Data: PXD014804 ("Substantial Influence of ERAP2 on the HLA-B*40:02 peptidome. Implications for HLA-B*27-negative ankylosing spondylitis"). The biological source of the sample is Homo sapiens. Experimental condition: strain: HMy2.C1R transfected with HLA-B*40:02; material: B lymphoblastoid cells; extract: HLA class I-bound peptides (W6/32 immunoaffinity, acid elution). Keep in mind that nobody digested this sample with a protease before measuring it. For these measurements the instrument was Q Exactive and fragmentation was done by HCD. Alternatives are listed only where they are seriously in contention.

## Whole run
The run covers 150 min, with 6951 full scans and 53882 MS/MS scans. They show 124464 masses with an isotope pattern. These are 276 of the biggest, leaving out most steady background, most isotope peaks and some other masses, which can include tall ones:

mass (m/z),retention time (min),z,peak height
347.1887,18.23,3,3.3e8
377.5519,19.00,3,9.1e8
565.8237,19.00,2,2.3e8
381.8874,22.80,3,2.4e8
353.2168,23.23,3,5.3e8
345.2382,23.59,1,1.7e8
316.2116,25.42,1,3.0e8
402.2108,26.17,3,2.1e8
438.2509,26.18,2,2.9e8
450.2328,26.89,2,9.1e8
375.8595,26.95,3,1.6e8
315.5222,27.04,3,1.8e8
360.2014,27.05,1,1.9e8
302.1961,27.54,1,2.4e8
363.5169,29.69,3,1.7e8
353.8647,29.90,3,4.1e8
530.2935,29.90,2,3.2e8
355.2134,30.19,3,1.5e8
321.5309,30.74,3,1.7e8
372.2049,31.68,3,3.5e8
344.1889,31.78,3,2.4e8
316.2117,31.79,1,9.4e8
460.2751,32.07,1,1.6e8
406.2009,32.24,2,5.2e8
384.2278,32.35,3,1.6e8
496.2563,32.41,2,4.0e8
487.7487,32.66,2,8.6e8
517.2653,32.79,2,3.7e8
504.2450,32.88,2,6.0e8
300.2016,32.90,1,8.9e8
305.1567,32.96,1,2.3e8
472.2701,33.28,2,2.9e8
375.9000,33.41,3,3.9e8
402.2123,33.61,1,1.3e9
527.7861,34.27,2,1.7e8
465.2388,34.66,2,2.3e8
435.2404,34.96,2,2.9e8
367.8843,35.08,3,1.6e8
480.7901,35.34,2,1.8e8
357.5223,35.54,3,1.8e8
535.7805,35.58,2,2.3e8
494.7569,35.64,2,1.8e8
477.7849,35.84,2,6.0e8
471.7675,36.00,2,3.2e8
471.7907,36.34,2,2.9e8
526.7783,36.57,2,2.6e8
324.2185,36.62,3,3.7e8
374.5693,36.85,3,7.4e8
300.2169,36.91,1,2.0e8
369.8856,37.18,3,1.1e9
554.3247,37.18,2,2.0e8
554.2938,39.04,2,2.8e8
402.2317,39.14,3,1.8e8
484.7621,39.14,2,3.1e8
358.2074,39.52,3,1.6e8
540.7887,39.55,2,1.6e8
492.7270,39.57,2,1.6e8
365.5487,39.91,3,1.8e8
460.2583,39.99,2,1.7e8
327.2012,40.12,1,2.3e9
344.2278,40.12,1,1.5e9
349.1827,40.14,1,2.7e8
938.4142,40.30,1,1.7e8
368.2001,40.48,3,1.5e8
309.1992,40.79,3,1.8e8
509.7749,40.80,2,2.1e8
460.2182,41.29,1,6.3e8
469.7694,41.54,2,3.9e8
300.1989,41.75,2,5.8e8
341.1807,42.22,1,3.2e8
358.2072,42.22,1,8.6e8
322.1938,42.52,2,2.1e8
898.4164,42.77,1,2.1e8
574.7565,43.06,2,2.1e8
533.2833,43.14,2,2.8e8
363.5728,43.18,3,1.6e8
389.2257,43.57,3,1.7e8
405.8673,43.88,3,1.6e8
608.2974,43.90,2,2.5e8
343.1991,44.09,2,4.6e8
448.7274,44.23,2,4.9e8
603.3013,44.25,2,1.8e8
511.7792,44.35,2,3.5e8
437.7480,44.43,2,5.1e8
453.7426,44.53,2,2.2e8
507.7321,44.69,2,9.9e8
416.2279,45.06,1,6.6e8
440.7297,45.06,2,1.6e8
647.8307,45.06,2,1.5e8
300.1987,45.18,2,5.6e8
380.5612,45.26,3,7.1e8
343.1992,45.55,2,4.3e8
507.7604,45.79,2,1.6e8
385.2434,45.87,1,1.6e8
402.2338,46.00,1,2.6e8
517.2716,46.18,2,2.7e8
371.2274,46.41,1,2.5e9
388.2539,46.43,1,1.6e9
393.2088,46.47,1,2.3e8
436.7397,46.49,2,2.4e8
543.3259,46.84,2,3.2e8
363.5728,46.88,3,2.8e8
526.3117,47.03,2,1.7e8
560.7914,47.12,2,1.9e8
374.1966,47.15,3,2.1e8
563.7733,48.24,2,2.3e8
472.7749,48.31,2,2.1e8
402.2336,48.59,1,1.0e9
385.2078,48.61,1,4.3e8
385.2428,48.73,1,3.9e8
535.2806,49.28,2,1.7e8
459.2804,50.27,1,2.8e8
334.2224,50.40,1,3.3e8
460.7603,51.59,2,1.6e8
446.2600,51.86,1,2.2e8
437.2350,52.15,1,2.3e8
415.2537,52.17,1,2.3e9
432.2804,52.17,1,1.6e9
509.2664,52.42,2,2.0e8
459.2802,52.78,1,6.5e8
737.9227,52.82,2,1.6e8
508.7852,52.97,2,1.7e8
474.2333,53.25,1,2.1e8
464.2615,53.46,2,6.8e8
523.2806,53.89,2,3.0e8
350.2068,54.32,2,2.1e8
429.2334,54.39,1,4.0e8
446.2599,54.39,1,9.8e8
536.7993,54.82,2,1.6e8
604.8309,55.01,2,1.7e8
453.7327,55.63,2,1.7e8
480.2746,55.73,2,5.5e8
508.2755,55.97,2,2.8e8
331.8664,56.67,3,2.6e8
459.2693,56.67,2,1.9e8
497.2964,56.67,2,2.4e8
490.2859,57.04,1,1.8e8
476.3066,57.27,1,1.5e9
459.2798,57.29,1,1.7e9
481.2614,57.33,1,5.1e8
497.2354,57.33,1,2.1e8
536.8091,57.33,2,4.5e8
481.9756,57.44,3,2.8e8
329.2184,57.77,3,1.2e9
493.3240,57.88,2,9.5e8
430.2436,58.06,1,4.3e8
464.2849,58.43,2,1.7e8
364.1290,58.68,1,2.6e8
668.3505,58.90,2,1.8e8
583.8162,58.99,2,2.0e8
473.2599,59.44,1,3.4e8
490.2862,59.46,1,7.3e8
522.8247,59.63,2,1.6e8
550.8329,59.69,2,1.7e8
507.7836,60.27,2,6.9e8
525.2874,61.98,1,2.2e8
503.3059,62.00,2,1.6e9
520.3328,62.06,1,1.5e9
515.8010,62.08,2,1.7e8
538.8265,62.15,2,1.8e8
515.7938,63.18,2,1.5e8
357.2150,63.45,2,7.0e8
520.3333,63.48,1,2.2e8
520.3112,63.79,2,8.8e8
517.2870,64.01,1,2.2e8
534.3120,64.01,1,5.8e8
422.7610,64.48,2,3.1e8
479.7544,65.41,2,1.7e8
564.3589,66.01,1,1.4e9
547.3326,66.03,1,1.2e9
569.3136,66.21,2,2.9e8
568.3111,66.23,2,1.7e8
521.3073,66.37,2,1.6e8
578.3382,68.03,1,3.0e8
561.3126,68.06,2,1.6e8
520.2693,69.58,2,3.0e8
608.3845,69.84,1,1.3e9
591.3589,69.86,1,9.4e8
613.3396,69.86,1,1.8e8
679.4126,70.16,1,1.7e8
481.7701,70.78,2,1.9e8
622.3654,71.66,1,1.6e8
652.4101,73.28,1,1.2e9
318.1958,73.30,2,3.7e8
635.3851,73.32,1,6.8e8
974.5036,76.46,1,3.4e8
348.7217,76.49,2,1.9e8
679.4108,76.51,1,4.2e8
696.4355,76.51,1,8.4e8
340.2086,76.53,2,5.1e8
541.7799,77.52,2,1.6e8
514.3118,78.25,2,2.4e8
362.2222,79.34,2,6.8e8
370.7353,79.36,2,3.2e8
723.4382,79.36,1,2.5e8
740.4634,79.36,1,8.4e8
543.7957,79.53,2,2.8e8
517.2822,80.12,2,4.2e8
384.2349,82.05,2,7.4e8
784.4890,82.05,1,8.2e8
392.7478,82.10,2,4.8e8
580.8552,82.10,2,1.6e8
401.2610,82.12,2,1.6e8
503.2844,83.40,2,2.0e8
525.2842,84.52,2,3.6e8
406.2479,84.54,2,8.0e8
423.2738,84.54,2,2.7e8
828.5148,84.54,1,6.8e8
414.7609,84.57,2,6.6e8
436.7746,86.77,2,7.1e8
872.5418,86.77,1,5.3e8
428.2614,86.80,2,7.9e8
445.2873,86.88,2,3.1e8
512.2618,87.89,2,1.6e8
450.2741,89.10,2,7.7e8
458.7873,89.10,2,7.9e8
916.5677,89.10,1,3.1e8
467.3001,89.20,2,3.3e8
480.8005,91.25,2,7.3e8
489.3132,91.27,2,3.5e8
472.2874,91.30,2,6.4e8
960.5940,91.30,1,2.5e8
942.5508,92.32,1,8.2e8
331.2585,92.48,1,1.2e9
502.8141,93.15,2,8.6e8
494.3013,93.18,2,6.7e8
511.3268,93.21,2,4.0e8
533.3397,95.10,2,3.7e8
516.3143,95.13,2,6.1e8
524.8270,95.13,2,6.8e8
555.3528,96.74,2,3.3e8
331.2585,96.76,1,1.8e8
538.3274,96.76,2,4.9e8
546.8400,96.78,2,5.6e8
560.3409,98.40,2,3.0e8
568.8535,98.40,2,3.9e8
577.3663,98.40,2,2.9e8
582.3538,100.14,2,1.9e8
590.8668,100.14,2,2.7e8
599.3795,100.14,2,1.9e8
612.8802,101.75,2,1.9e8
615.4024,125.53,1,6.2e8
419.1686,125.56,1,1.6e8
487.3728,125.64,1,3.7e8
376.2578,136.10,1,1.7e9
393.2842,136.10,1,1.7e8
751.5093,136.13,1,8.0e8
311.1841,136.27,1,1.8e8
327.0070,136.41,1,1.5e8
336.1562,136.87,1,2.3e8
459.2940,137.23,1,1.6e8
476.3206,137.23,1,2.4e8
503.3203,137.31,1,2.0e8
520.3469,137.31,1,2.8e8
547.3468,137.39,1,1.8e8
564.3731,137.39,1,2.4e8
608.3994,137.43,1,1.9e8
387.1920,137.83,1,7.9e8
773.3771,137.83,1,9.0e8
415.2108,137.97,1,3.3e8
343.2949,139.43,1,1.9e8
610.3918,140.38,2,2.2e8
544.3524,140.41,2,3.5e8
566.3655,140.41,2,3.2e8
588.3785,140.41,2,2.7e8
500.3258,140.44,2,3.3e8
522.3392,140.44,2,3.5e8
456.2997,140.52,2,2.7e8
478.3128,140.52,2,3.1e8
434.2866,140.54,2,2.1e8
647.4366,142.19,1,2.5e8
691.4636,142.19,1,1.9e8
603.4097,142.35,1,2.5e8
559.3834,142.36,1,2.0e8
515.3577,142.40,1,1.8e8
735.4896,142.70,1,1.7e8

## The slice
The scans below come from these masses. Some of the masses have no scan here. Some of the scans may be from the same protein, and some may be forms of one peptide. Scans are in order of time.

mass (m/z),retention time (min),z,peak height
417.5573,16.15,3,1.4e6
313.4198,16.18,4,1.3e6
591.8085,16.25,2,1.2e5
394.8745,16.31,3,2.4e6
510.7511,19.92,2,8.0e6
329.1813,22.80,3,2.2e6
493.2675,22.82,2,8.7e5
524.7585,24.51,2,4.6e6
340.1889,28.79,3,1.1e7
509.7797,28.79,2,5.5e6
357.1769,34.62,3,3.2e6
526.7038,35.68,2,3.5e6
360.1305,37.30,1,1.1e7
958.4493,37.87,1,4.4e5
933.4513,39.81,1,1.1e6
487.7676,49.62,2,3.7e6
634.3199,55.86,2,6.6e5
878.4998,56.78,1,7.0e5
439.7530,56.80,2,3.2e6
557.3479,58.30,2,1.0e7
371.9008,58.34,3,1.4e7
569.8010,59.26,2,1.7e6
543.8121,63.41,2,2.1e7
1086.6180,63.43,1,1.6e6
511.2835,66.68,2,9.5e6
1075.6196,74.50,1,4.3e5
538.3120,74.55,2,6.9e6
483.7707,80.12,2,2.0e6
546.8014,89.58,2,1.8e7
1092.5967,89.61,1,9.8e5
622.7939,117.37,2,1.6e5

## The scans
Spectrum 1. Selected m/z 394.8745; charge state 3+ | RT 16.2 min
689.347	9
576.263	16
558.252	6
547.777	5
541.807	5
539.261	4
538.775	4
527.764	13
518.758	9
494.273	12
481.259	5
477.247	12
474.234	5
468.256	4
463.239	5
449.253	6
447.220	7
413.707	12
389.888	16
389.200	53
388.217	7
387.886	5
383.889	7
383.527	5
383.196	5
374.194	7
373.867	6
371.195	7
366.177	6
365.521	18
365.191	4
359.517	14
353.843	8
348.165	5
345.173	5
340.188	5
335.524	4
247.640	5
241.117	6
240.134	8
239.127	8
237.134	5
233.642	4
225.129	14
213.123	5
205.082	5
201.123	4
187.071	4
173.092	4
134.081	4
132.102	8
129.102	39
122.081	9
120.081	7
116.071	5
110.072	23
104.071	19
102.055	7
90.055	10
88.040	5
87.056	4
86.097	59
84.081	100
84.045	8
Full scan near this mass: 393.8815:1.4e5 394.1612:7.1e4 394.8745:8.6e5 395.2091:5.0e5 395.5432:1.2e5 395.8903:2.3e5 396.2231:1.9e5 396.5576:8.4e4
Interpretation: KEVHIEKNDA
Conf.: very strong, 99%
Source protein: Condensin complex subunit 3 (NCAPG, Q9BPX3)
Peak identities: imm K-NH3 (84.08); imm L/I (86.10); parent-NH3^3 (389.20); imm H (110.07); y5 (576.26); y9^2 (527.76); b4-NH3 (477.25); b4 (494.27); y7^2 (413.71); y1 (90.06); y6 (689.35); y9-H2O^2 (518.76); b4-NH3^2 (239.13); imm E-H2O (84.05); b2-H2O (240.13); imm E (102.06); y4 (447.22); internal EVH (366.18); b2-NH3 (241.12); y5-H2O (558.25); y8^2 (463.24); y2 (205.08); b3-NH3 (340.19); y6^2 (345.17); internal EVH-H2O (348.17); b8-NH3^2 (481.26); imm D (88.04); b4^2 (247.64); internal VH (237.13); b9-NH3^2 (538.78); y2-H2O (187.07); imm N (87.06)

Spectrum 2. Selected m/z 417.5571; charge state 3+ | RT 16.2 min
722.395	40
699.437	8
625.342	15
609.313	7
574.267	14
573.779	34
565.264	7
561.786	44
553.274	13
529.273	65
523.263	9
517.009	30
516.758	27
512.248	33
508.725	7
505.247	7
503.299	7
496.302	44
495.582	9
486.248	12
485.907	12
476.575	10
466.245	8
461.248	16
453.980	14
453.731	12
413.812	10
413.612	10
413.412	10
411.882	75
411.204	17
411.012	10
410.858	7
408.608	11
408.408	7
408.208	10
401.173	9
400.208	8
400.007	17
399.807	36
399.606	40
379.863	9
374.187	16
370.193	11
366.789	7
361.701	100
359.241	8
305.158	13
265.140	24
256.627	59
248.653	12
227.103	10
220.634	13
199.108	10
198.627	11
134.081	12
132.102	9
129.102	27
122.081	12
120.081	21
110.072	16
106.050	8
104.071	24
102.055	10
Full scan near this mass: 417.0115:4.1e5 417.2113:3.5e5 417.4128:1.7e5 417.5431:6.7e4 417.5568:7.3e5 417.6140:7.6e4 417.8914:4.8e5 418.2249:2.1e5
Interpretation: KERDPEHRAL
Conf.: very strong, 99%
Source protein: Vitamin K epoxide reductase complex subunit 1-like protein 1 (VKORC1L1, Q8N0U8)
Peak identities: y6^2 (361.70); parent-NH3^3 (411.88); b4 (529.27); b4-NH3^2 (256.63); y9^2 (561.79); y4 (496.30); y6 (722.40); b4-NH3 (512.25); b4^2 (265.14); imm H (110.07); y5 (625.34); y9-NH3^2 (553.27); y4^2 (248.65); internal PE-CO (199.11); internal PE (227.10); imm E (102.06); y1 (132.10); y3 (359.24)

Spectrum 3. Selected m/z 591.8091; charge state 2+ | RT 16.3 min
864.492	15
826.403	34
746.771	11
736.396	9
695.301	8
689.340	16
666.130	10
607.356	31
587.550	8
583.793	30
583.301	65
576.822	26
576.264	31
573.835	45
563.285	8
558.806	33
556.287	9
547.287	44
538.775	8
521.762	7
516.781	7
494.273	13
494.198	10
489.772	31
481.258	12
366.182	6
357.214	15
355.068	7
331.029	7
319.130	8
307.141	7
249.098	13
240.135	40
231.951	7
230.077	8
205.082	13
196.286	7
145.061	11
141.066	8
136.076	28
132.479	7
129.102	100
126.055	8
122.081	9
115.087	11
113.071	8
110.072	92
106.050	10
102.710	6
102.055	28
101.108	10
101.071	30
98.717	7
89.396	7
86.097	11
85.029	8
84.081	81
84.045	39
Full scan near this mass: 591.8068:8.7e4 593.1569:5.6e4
The same neutral mass as scan 1, in a different charge state and at about the same time. Shared peaks include that scan's b4, y2, y5 and y6.
Interpretation: KEVHIEKNDA
Conf.: very strong, 99%
Source protein: Condensin complex subunit 3 (NCAPG, Q9BPX3)
Peak identities: imm H (110.07); imm K-NH3 (84.08); parent-NH3^2 (583.30); b9^2 (547.29); b2-H2O (240.14); imm E-H2O (84.05); y7 (826.40); y5 (576.26); b5 (607.36); b8^2 (489.77); imm E (102.06); y6 (689.34); b3 (357.21); b7 (864.49); y2 (205.08); b4 (494.27); b8-NH3^2 (481.26); imm L/I (86.10); a1 (101.11); b6 (736.40); b9-NH3^2 (538.78); internal ND (230.08); y3 (319.13)

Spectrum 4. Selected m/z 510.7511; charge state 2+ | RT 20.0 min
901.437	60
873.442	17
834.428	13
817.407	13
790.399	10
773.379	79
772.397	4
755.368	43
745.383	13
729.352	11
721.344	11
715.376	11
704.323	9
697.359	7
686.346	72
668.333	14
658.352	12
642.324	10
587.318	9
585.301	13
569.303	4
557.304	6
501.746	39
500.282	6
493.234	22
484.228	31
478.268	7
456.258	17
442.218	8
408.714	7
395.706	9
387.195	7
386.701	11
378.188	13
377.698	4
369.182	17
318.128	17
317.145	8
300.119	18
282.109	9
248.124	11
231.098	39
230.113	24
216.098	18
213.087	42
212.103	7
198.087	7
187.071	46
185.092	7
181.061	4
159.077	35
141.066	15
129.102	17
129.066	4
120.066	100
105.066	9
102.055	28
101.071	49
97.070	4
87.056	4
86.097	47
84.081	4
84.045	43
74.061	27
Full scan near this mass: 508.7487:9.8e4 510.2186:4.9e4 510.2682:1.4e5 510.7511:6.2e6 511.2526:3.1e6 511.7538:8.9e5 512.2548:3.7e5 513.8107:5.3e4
Interpretation: GEIRETSQT
Conf.: very strong, 99%
Source protein: AP-2 complex subunit sigma (AP2S1, P53680)
Peak identities: y1 (120.07); b7 (773.38); b6 (686.35); b8 (901.44); imm Q (101.07); imm L/I (86.10); b2 (187.07); imm E-H2O (84.05); b7-H2O (755.37); y2-NH3 (231.10); parent-H2O^2 (501.75); a2 (159.08); y1-H2O (102.06); imm T (74.06); y2-H2O (230.11); internal SQ (216.10); a8 (873.44); y3-NH3 (318.13); b4 (456.26); b6-H2O (668.33); y7-NH3 (817.41); a7 (745.38); y7 (834.43); b5 (585.30); b7-H2O^2 (378.19); a6 (658.35); y6 (721.34); y2 (248.12); y6-NH3 (704.32); b8-H2O^2 (442.22); y3-H2O (317.15); b7^2 (387.20); y7-H2O^2 (408.71); internal SQ-H2O (198.09); a5 (557.30); internal IRET (500.28)

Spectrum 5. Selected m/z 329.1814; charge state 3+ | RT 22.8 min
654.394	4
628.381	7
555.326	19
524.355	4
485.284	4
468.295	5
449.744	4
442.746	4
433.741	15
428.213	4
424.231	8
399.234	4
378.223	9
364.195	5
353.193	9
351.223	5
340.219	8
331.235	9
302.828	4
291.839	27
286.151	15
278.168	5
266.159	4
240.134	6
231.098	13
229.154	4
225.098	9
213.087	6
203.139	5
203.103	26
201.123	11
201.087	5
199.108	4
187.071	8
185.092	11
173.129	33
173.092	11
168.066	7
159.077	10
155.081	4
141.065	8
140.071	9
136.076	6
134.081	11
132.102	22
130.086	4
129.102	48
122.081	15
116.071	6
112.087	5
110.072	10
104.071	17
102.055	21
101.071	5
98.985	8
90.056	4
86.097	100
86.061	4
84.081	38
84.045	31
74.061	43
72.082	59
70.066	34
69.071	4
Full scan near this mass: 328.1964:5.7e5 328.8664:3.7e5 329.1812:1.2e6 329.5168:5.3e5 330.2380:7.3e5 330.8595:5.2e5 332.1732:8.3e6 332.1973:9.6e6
Interpretation: TETVSHKAL
Conf.: very strong, 99%
Source protein: RNA ligase 1 (RLIG1, Q8N999)
Peak identities: imm L/I (86.10); imm V (72.08); a1 (74.06); imm K-NH3 (84.08); internal TV-CO (173.13); imm E-H2O (84.05); a2 (203.10); y1 (132.10); imm E (102.06); y5 (555.33); y8-H2O^2 (433.74); b2 (231.10); internal TV (201.12); imm H (110.07); y7^2 (378.22); internal SH (225.10); y3 (331.24); internal SHK (353.19); internal SHKA (424.23); b2-H2O (213.09); y4 (468.30); y5^2 (278.17); y2 (203.14); y8^2 (442.75); y6 (654.39)

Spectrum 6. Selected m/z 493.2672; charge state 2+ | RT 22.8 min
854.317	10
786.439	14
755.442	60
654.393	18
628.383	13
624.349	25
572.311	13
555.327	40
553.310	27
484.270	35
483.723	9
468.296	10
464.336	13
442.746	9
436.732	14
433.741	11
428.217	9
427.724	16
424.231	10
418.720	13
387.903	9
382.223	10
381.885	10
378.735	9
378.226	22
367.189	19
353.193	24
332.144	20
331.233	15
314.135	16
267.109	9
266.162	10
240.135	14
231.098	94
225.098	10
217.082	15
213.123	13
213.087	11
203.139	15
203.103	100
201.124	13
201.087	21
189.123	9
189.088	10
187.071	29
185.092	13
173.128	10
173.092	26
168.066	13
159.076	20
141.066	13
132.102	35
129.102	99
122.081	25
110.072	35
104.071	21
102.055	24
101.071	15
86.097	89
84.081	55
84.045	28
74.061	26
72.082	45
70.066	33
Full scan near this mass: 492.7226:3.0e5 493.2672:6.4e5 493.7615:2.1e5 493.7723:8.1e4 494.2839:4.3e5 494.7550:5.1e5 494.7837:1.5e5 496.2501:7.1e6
The same neutral mass as scan 5, at another charge and at about the same time. Recurring here: scan 5's y1, y2, y3, y4, y5, y6, y7^2 and y8^2.
Interpretation: TETVSHKAL
Conf.: very strong, 99%
Source protein: RNA ligase 1 (RLIG1, Q8N999)
Peak identities: a2 (203.10); b2 (231.10); imm L/I (86.10); y7 (755.44); imm K-NH3 (84.08); imm V (72.08); y5 (555.33); y1 (132.10); imm H (110.07); parent-H2O^2 (484.27); imm E-H2O (84.05); a1 (74.06); imm E (102.06); internal SHK (353.19); y7^2 (378.23); b3 (332.14); y6 (654.39); b8^2 (427.72); b3-H2O (314.14); y3 (331.23); y2 (203.14); internal TV (201.12); b8-H2O^2 (418.72); y8-H2O^2 (433.74); b2-H2O (213.09); internal TV-CO (173.13); internal SHKA (424.23); y4 (468.30); internal SH (225.10); internal HK (266.16); y8^2 (442.75)

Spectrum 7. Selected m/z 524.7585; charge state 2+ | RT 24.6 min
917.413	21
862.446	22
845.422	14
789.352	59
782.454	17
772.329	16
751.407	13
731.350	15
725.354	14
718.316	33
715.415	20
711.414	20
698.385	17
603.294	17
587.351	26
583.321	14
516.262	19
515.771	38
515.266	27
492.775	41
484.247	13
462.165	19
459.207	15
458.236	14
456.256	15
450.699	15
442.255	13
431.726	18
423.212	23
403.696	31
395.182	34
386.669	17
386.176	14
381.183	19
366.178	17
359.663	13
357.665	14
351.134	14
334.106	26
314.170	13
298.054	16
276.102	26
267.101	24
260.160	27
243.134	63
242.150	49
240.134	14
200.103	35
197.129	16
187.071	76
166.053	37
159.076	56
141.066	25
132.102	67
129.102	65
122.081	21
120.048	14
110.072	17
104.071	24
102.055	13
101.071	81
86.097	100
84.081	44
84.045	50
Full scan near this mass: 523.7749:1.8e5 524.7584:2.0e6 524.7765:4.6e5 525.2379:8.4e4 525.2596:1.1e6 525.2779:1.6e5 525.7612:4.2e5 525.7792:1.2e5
Interpretation: GEM[+15.9949]QKQAQL
Conf.: very strong, 99%
Source protein: Ribosome biogenesis protein BMS1 homolog (BMS1, Q14692)
Peak identities: imm L/I (86.10); imm Q (101.07); b2 (187.07); y1 (132.10); y2-NH3 (243.13); b7 (789.35); a2 (159.08); imm E-H2O (84.05); y2-H2O (242.15); imm K-NH3 (84.08); internal QA (200.10); b7^2 (395.18); b6 (718.32); y2 (260.16); b3 (334.11); y5 (587.35); internal M[+15.9949]Q (276.10); y7-NH3^2 (423.21); y7 (862.45); b8 (917.41); y6 (715.42); b4 (462.17); y7^2 (431.73); y6-NH3 (698.39); b7-NH3^2 (386.67); b7-NH3 (772.33); b8-NH3^2 (450.70); b8^2 (459.21); internal QKQA (456.26); b7-H2O^2 (386.18); y7-NH3 (845.42); b7-CH4SO (725.35); y3-NH3 (314.17); b6^2 (359.66); imm E (102.06)

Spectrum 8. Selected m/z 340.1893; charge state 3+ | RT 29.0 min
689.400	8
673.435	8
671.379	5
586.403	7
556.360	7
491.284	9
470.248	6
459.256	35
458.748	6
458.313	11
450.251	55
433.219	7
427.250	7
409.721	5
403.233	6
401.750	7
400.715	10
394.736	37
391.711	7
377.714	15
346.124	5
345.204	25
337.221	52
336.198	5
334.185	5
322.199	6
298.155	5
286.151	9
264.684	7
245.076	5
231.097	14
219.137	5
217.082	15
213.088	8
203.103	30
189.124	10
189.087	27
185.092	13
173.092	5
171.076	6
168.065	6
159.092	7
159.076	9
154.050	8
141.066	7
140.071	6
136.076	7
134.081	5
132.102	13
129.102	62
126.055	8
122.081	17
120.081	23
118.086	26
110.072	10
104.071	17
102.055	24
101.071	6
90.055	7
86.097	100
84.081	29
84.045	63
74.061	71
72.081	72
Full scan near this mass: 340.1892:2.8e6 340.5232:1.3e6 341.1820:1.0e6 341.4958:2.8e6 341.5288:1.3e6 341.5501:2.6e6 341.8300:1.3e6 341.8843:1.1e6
Interpretation: TEDSKRIAV
Conf.: very strong, 99%
Source protein: WD repeat-containing protein 1 (WDR1, O75083)
Peak identities: imm L/I (86.10); imm V (72.08); a1 (74.06); imm E-H2O (84.05); y8-H2O^2 (450.25); y6^2 (337.22); y7^2 (394.74); y8^2 (459.26); a2 (203.10); imm K-NH3 (84.08); y1 (118.09); imm E (102.06); internal ED-CO (217.08); b2 (231.10); y4 (458.31); y2 (189.12); y6 (673.44); b2-H2O (213.09); y5 (586.40); parent-H2O^3 (334.19); b3 (346.12); internal ED (245.08)

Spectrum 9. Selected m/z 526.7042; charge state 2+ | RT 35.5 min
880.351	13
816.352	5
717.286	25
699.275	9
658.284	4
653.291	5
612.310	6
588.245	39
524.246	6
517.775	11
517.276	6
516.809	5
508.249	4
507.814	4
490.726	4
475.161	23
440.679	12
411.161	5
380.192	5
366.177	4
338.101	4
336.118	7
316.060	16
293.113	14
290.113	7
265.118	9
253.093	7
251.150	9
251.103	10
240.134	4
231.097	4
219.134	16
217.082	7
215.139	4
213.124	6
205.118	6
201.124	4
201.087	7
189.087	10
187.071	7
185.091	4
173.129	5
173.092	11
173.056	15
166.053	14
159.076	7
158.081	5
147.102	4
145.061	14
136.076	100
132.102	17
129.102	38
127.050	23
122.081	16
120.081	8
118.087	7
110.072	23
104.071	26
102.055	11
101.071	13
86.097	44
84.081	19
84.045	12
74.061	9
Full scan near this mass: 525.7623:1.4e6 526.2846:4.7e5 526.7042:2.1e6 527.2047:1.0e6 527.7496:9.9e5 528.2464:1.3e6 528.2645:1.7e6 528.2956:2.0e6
Interpretation: GDYEIHDGM[+15.9949]
Conf.: very strong, 99%
Source protein: Ubiquitin-like protein 5 (UBL5, Q9BZL1)
Peak identities: imm Y (136.08); imm L/I (86.10); y5 (588.25); y6 (717.29); imm H (110.07); y4 (475.16); b2 (173.06); internal YE (293.11); a2 (145.06); y1 (166.05); y7 (880.35); y7^2 (440.68); imm E-H2O (84.05); imm E (102.06); internal YE-CO (265.12); y6-H2O (699.28); internal IH (251.15); internal HD (253.09); b3 (336.12); y2-CH4SO (159.08); y5-CH4SO (524.25); y4-CH4SO (411.16); y7-CH4SO (816.35); y6-CH4SO (653.29); internal EIH (380.19); internal IHD (366.18); y3 (338.10)

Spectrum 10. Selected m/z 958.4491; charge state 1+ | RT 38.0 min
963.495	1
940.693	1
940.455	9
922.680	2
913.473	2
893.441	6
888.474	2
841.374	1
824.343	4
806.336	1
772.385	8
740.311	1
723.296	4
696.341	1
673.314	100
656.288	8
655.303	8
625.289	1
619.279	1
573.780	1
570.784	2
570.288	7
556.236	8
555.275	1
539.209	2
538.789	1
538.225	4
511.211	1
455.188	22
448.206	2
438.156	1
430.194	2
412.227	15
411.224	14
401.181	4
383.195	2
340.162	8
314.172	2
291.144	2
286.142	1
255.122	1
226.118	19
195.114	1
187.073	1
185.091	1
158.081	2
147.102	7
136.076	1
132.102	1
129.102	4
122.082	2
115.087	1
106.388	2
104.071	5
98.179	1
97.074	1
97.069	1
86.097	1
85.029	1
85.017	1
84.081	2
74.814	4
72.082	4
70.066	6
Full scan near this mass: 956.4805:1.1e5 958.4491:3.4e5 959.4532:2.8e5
Interpretation: GEVPQNDTV
Conf.: very strong, 99%
Source protein: RNA polymerase I-specific transcription initiation factor RRN3 (RRN3, Q9NYV6)
Peak identities: y6 (673.31); internal PQND (455.19); internal PQ (226.12); parent-H2O (940.46); y6-NH3 (656.29); y7 (772.39); y6-H2O (655.30); internal PQNDT (556.24); internal PQN (340.16); imm P (70.07); b8-NH3 (824.34); b7-NH3 (723.30); imm V (72.08); y4 (448.21); y4-H2O (430.19); b4 (383.20); b2 (187.07); b3 (286.14); b6 (625.29); b7 (740.31); b8 (841.37)

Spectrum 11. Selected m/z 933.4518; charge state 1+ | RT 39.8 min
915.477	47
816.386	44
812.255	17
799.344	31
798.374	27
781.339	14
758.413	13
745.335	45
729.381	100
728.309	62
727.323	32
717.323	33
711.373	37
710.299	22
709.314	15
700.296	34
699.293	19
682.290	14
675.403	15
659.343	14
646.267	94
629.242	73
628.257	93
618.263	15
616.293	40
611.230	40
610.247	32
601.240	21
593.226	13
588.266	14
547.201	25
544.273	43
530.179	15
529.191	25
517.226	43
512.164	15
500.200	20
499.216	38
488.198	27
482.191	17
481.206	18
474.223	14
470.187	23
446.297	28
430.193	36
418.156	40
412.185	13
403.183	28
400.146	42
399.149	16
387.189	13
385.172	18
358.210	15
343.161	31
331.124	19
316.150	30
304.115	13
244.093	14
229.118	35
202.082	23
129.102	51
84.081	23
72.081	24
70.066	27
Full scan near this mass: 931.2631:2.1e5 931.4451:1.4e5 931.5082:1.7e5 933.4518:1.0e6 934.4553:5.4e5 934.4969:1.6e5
Interpretation: VENSSEVAV
Conf.: very strong, 99%
Source protein: Condensin complex subunit 3 (NCAPG, Q9BPX3)
Peak identities: b6 (646.27); b6-H2O (628.26); b6-NH3 (629.24); b7-NH3 (728.31); b7 (745.34); b5 (517.23); internal ENSS (418.16); b5-H2O (499.22); b4 (430.19); b2 (229.12); b7-H2O (727.32); b3 (343.16); b8-NH3 (799.34); internal SEV (316.15); internal SSEV (403.18); imm V (72.08); b5-NH3 (500.20); internal ENS (331.12); b4-H2O (412.19); internal SEVA (387.19); internal SSE (304.12)

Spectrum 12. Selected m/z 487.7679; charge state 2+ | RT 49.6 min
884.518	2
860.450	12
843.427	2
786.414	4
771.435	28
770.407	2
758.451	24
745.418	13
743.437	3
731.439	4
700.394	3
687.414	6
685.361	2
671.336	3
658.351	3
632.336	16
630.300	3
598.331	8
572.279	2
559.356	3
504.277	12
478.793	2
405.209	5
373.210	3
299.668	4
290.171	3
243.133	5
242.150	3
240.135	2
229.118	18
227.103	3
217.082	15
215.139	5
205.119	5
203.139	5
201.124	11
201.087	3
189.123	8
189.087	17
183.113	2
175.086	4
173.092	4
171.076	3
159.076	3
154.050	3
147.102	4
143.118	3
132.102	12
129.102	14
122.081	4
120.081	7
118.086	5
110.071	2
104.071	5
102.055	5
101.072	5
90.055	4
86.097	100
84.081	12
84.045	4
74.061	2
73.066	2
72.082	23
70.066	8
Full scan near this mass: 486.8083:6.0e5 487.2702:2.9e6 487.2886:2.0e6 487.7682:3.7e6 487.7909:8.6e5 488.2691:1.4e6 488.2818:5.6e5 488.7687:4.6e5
Interpretation: SEAQRITGL
Conf.: very strong, 99%
Source protein: Dipeptidyl peptidase 2 (DPP7, Q9UHL4)
Peak identities: imm L/I (86.10); y7 (758.45); a2 (189.09); b2 (217.08); y1 (132.10); y2 (189.12); y6 (687.41); imm E (102.06); imm Q (101.07); b7 (786.41); imm E-H2O (84.05); y5 (559.36); y3 (290.17); imm T (74.06); b6 (685.36); b8 (843.43); b5 (572.28)

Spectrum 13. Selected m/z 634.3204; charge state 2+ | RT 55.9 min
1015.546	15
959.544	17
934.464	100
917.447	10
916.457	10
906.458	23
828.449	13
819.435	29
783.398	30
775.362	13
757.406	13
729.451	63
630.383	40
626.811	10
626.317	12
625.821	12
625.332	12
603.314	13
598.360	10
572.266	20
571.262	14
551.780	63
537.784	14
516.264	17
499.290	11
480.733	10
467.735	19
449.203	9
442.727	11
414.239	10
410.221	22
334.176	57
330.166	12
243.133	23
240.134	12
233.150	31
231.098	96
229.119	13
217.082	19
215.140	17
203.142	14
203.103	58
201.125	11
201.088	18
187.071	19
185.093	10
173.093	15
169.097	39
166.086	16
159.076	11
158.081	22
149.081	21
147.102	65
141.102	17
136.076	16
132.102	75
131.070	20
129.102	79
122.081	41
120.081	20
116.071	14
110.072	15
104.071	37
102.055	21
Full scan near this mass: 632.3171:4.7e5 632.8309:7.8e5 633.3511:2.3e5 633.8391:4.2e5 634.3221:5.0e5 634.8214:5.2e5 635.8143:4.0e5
Interpretation: REKYLEDPAF
Conf.: very strong, 99%
Source protein: Mitogen-activated protein kinase 6 (MAPK6, Q16659)
Peak identities: b7 (934.46); b9^2 (551.78); y3 (334.18); b6 (819.44); b6^2 (410.22); imm E (102.06); imm F (120.08); b7^2 (467.74); b8^2 (516.26); imm Y (136.08); y1 (166.09); b7-H2O (916.46); y4 (449.20)

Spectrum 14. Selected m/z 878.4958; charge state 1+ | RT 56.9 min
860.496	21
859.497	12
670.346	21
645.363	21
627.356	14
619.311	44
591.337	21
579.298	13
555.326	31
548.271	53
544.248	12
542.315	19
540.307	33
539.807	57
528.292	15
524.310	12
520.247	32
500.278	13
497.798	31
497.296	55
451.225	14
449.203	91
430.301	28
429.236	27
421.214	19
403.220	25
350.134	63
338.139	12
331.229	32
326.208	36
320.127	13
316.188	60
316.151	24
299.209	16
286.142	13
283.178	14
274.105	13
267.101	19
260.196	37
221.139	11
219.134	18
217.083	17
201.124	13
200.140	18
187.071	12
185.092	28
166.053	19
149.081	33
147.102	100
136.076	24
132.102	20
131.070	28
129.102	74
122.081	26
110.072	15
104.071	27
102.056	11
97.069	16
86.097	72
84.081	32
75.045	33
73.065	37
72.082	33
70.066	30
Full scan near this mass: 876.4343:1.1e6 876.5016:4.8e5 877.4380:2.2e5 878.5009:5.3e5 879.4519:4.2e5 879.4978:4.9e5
Interpretation: GEYVVAKL
Conf.: very strong, 99%
Source protein: NADH dehydrogenase [ubiquinone] iron-sulfur protein 7, mitochondrial (NDUFS7, O75251)
Peak identities: b4 (449.20); imm L/I (86.10); b3 (350.13); b5 (548.27); b6 (619.31); y2 (260.20); imm V (72.08); imm K-NH3 (84.08); y4 (430.30); imm Y (136.08); y1 (132.10); internal VAK (299.21); b2 (187.07); imm E (102.06)
Likely also present: SEVLLATM[+15.9949], 1+, precursor 879.45. Ions: y1 (166.05); b2 (217.08); y2 (267.10); b3 (316.15); y3 (338.14); b4 (429.24); y4 (451.23); b5 (542.32)

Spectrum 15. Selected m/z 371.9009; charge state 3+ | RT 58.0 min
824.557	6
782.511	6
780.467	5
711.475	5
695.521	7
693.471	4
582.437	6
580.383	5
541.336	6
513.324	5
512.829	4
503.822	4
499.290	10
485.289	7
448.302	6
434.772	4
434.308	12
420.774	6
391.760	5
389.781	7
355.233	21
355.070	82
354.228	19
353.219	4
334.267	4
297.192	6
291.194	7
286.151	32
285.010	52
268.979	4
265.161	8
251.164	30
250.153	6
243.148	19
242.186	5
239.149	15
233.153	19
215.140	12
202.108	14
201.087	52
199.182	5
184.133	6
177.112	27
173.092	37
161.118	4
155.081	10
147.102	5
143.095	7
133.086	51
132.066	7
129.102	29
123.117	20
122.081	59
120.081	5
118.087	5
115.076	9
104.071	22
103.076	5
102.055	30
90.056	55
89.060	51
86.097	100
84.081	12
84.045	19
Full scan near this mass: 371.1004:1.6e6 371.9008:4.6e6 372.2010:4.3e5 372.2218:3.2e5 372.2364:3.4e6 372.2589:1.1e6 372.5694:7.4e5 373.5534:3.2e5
Interpretation: AEIKVKLIEA
Conf.: very strong, 98%
Source protein: Condensin complex subunit 3 (NCAPG, Q9BPX3)
Peak identities: imm L/I (86.10); y1 (90.06); b2 (201.09); a2 (173.09); imm E (102.06); imm E-H2O (84.05); imm K-NH3 (84.08); b5 (541.34); b7 (782.51); b8^2 (448.30); b7^2 (391.76); b9^2 (512.83); b9-H2O^2 (503.82)

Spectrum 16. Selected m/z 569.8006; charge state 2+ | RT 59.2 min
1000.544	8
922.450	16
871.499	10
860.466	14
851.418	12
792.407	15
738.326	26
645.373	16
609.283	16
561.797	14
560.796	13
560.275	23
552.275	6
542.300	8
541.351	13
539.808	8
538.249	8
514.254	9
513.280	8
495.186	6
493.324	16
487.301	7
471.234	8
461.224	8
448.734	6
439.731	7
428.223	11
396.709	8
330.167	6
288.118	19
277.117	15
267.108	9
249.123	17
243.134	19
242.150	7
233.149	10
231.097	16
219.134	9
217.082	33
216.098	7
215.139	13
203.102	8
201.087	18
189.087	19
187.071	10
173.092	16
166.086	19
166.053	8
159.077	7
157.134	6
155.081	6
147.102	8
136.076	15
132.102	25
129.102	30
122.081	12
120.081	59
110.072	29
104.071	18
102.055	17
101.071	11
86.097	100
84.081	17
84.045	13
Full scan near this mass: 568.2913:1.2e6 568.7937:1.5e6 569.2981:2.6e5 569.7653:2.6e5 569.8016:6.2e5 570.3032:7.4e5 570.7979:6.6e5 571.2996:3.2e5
Interpretation: FERIVM[+15.9949]SQL
Conf.: very strong, 99%
Source protein: RNA polymerase I-specific transcription initiation factor RRN3 (RRN3, Q9NYV6) (or a close relative)
Peak identities: imm L/I (86.10); imm F (120.08); y1 (132.10); y2-NH3 (243.13); imm E (102.06); a2 (249.12); b5 (645.37); b2 (277.12); b6 (792.41); imm E-H2O (84.05); parent-H2O^2 (560.80); imm Q (101.07); b6^2 (396.71); y2-H2O (242.15); y3-NH3 (330.17)

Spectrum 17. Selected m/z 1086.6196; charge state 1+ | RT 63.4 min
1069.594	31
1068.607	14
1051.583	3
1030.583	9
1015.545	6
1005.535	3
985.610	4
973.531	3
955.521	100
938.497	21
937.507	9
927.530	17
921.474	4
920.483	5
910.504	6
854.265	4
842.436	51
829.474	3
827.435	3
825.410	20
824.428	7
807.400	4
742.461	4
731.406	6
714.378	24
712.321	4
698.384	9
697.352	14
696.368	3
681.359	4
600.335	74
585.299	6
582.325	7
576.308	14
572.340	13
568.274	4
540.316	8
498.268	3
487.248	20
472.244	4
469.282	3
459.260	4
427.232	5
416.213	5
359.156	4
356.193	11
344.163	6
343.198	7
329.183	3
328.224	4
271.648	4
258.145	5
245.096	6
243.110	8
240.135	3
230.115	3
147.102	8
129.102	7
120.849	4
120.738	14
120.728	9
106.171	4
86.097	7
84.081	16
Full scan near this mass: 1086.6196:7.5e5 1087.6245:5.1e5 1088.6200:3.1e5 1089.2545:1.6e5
Interpretation: KESAAINQIL
Conf.: very strong, 99%
Source protein: Lymphoid enhancer-binding factor 1 (LEF1, Q9UJU2) (or a close relative)
Peak identities: b9 (955.52); b6 (600.34); b8 (842.44); parent-NH3 (1069.59); b7 (714.38); b9-NH3 (938.50); b5 (487.25); b8-NH3 (825.41); a9 (927.53); imm K-NH3 (84.08); parent-H2O (1068.61); b7-NH3 (697.35); a6 (572.34); internal INQ (356.19); b9-H2O (937.51); internal NQ (243.11); b6-H2O (582.33); internal SAAI (343.20); imm L/I (86.10); b8-H2O (824.43); b2 (258.15); b4 (416.21); internal AINQ (427.23); internal ESAA (359.16); y8 (829.47); b7-H2O (696.37); internal SAA (230.12)

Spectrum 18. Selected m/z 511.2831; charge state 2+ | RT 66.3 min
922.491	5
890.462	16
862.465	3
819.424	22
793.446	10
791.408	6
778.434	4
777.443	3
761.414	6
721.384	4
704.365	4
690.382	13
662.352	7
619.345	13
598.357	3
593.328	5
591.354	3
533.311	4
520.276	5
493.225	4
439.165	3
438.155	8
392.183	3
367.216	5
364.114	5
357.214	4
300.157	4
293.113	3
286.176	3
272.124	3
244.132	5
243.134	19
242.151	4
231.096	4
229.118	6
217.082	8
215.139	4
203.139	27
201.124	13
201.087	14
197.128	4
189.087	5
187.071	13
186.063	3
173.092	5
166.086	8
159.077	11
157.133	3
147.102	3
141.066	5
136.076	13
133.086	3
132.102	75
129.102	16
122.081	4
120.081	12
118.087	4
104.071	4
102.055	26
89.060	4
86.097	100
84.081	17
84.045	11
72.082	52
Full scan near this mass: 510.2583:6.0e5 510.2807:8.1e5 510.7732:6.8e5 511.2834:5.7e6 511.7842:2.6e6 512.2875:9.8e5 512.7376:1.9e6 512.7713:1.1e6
Interpretation: KDLYVAEAL
Conf.: very strong, 99%
Source protein: Outer dense fiber protein 2 (ODF2, Q5BJF6)
Peak identities: imm L/I (86.10); y1 (132.10); imm V (72.08); y2 (203.14); imm E (102.06); b7 (819.42); imm K-NH3 (84.08); b8 (890.46); internal AE (201.09); imm Y (136.08); b6 (690.38); b5 (619.35); imm E-H2O (84.05); internal AE-CO (173.09); b4 (520.28); b2 (244.13); internal VAE (300.16); b3 (357.21); y7 (778.43); internal AEA (272.12); internal DLY (392.18); a8 (862.47); a5 (591.35)
Likely also present: VEKLGAYEL, 2+, precursor 511.28. Ions: b2 (229.12); b6 (598.36); b7 (761.41); y7 (793.45); y8 (922.49)

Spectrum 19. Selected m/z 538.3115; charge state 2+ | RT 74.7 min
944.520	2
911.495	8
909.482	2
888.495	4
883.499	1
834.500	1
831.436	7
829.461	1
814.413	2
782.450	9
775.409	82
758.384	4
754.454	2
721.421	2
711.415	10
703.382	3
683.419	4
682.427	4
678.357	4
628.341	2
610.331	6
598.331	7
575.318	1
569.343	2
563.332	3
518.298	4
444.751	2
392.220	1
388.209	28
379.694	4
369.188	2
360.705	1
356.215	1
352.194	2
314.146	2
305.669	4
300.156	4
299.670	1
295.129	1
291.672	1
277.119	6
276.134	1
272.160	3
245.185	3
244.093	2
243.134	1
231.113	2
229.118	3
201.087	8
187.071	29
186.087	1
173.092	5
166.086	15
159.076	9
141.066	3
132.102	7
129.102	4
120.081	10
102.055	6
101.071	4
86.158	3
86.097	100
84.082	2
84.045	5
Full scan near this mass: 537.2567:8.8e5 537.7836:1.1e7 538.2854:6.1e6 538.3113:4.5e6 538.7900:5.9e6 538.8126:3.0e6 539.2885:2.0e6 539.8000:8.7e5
Interpretation: KEFIGQQLI
Conf.: very strong, 99%
Source protein: Condensin complex subunit 3 (NCAPG, Q9BPX3)
Peak identities: imm L/I (86.10); imm F (120.08); y1 (132.10); b7 (831.44); imm E (102.06); imm E-H2O (84.05); imm Q (101.07); b4 (518.30); y2 (245.19); b6 (703.38); imm K-NH3 (84.08); b8 (944.52); b6^2 (352.19); b7-NH3 (814.41); internal GQQ (314.15); b5 (575.32); y3-NH3 (356.22)
Likely also present: GEIPDRLQF, 2+, precursor 537.78. Ions: y1 (166.09); b2 (187.07); b3 (300.16); y4 (563.33); y5 (678.36); y6 (775.41); y7 (888.50); b8 (909.48)

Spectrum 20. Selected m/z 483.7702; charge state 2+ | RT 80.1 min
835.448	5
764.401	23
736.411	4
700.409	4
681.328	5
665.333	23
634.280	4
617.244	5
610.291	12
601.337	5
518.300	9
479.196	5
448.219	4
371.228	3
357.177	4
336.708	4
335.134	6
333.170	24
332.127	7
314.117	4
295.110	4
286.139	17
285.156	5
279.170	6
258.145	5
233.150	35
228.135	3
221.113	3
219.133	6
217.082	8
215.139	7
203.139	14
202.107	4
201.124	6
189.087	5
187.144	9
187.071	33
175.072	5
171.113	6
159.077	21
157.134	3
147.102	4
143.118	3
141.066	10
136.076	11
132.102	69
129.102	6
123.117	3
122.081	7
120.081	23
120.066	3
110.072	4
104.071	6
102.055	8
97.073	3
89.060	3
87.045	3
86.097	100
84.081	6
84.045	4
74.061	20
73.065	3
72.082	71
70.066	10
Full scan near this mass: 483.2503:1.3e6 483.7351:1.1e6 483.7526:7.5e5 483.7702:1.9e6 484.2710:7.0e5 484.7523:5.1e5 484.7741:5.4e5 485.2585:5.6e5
Interpretation: KEIFM[+15.9949]VAL
Conf.: very strong, 99%
Source protein: Proteasome activator complex subunit 4 (PSME4, Q14997)
Peak identities: imm L/I (86.10); imm V (72.08); y1 (132.10); b5^2 (333.17); b6 (764.40); imm F (120.08); b5 (665.33); y2 (203.14); b4 (518.30); imm E (102.06); imm K-NH3 (84.08); internal VA (171.11); b5-CH4SO (601.34); b2 (258.15); a6 (736.41); internal FM[+15.9949] (295.11); imm E-H2O (84.05); b3 (371.23); internal VA-CO (143.12)

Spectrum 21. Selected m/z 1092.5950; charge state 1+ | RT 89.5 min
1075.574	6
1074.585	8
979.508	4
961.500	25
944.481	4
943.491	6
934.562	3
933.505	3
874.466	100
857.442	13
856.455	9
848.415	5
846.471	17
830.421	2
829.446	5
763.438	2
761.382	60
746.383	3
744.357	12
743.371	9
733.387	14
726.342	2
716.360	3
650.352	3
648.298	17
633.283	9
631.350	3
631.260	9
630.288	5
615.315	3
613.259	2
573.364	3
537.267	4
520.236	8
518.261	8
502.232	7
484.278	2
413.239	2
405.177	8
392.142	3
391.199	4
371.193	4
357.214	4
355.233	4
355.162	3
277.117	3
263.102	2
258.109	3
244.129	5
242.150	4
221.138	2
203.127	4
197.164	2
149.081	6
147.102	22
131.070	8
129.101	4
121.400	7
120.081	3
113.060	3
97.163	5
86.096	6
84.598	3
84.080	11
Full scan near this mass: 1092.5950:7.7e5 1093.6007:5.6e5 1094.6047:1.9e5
Interpretation: KDFEQLISI
Conf.: very strong, 99%
Source protein: RNA polymerase I-specific transcription initiation factor RRN3 (RRN3, Q9NYV6) (or a close relative)
Peak identities: b7 (874.47); b6 (761.38); b8 (961.50); b5 (648.30); a7 (846.47); a6 (733.39); b7-NH3 (857.44); b6-NH3 (744.36); imm K-NH3 (84.08); b6-H2O (743.37); b7-H2O (856.46); internal FEQL (518.26); internal FEQ (405.18); b4 (520.24); parent-H2O (1074.59); b4-H2O (502.23); parent-NH3 (1075.57); imm L/I (86.10); b8-H2O (943.49); b2 (244.13); b5-H2O (630.29); internal EQL (371.19); internal QL (242.15); b3 (391.20); b8-NH3 (944.48); internal QLI (355.23); internal EQ (258.11); internal DFE (392.14); imm F (120.08); a8 (933.51); y5 (573.36); internal FE (277.12); internal DF (263.10); internal EQLI (484.28)

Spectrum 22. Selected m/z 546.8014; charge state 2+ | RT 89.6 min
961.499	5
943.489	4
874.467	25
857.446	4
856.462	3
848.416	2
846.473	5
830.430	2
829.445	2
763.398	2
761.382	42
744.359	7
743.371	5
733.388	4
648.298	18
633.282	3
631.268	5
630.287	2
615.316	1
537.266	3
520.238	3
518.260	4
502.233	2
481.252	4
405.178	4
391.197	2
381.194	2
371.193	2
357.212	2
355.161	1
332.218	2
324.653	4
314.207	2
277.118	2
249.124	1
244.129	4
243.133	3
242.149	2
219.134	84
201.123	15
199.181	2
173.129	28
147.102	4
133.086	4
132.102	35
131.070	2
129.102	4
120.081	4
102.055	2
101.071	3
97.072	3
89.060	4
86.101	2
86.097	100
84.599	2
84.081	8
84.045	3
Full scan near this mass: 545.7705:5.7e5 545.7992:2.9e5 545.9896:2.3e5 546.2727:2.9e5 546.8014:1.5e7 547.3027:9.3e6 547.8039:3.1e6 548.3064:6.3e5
Same neutral mass as scan 21, at another charge and at about the same time. Shared peaks include that scan's b2, b3, b4, b5, b6, b7 and b8.
Interpretation: KDFEQLISI
Conf.: very strong, 99%
Source protein: RNA polymerase I-specific transcription initiation factor RRN3 (RRN3, Q9NYV6) (or a close relative)
Peak identities: imm L/I (86.10); y2 (219.13); b6 (761.38); y1 (132.10); b7 (874.47); b5 (648.30); y2-H2O (201.12); imm K-NH3 (84.08); b6-NH3 (744.36); a7 (846.47); b8 (961.50); b5-NH3 (631.27); b6-H2O (743.37); b8^2 (481.25); b7-NH3 (857.45); a6 (733.39); imm F (120.08); internal FEQ (405.18); b2 (244.13); b5^2 (324.65); internal FEQL (518.26); b8-H2O (943.49); b4 (520.24); b7-H2O (856.46); imm E-H2O (84.05); imm Q (101.07); internal QL (242.15); internal EQL (371.19); b4-H2O (502.23); y3 (332.22); b3 (391.20); y3-H2O (314.21); b6^2 (381.19); internal FE (277.12); b5-H2O (630.29); imm E (102.06); internal FE-CO (249.12)

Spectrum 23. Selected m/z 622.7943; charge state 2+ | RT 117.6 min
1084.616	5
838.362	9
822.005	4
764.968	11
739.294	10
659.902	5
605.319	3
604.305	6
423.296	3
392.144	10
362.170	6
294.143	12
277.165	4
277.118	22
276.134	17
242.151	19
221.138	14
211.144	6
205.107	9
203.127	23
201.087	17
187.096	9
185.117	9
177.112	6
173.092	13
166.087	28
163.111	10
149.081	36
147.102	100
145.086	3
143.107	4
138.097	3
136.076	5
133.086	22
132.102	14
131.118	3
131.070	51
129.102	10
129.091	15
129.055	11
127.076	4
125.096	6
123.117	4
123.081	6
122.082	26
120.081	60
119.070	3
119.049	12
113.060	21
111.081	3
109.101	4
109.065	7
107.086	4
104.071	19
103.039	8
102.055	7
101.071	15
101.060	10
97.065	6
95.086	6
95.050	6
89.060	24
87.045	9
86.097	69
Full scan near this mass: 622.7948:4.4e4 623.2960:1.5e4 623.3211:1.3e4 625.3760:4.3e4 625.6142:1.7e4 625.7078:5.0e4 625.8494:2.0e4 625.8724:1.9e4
Interpretation: AEFEDFVLQF
Conf.: very strong, 99%
Source protein: Proteasome activator complex subunit 4 (PSME4, Q14997)
Peak identities: imm L/I (86.10); imm F (120.08); y1 (166.09); y2-NH3 (277.12); y2-H2O (276.13); b2 (201.09); imm Q (101.07); a2 (173.09); y2 (294.14); b6 (739.29); internal FED (392.14); b7 (838.36); imm E (102.06); internal DFV (362.17)

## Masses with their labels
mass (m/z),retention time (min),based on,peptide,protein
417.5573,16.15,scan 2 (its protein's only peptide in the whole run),KERDPEHRAL,VKORC1L1 (rests on one peptide)
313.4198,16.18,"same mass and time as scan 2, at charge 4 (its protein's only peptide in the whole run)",KERDPEHRAL,VKORC1L1 (rests on one peptide)
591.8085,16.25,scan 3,KEVHIEKNDA,NCAPG
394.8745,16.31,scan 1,KEVHIEKNDA,NCAPG
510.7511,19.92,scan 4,GEIRETSQT,AP2S1
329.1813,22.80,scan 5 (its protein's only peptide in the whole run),TETVSHKAL,RLIG1 (rests on one peptide)
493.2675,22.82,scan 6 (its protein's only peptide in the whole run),TETVSHKAL,RLIG1 (rests on one peptide)
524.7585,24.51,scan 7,GEM[+15.9949]QKQAQL,BMS1
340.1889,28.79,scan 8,TEDSKRIAV,WDR1
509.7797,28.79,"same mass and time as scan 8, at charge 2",TEDSKRIAV,WDR1
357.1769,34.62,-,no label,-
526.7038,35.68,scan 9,GDYEIHDGM[+15.9949],UBL5
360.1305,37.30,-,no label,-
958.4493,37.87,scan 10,GEVPQNDTV,RRN3
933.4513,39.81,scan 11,VENSSEVAV,NCAPG
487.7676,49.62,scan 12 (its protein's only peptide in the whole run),SEAQRITGL,DPP7 (rests on one peptide)
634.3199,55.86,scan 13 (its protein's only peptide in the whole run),REKYLEDPAF,MAPK6 (rests on one peptide)
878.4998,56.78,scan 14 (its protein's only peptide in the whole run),GEYVVAKL,NDUFS7 (rests on one peptide)
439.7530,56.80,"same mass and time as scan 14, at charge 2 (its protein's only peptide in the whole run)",GEYVVAKL,NDUFS7 (rests on one peptide)
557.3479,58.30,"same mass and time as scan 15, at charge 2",AEIKVKLIEA,NCAPG
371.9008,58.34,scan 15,AEIKVKLIEA,NCAPG
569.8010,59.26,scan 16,FERIVM[+15.9949]SQL,RRN3 (or a close relative)
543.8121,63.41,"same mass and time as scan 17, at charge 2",KESAAINQIL,LEF1 (or a close relative)
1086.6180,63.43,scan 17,KESAAINQIL,LEF1 (or a close relative)
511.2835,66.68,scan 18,KDLYVAEAL,ODF2
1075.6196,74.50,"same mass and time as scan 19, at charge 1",KEFIGQQLI,NCAPG
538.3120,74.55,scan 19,KEFIGQQLI,NCAPG
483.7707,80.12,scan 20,KEIFM[+15.9949]VAL,PSME4
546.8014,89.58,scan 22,KDFEQLISI,RRN3 (or a close relative)
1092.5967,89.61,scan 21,KDFEQLISI,RRN3 (or a close relative)
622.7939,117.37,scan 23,AEFEDFVLQF,PSME4

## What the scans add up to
- Scans 1, 3, 11, 15 and 19: 4 peptides of Condensin complex subunit 3 (NCAPG, Q9BPX3). These scans cover residues 290-298, 398-406, 493-502 and 545-554 of its 1015 residues.
- Scans 10, 16, 21 and 22: 3 peptides of RNA polymerase I-specific transcription initiation factor RRN3 (RRN3, Q9NYV6). These scans cover residues 104-112, 491-499 and 611-619 of its 651 residues. 2 of the peptides could also come from a close relative.
- Scans 20 and 23: 2 peptides of Proteasome activator complex subunit 4 (PSME4, Q14997). These scans cover residues 541-550 and 599-606 of its 1843 residues.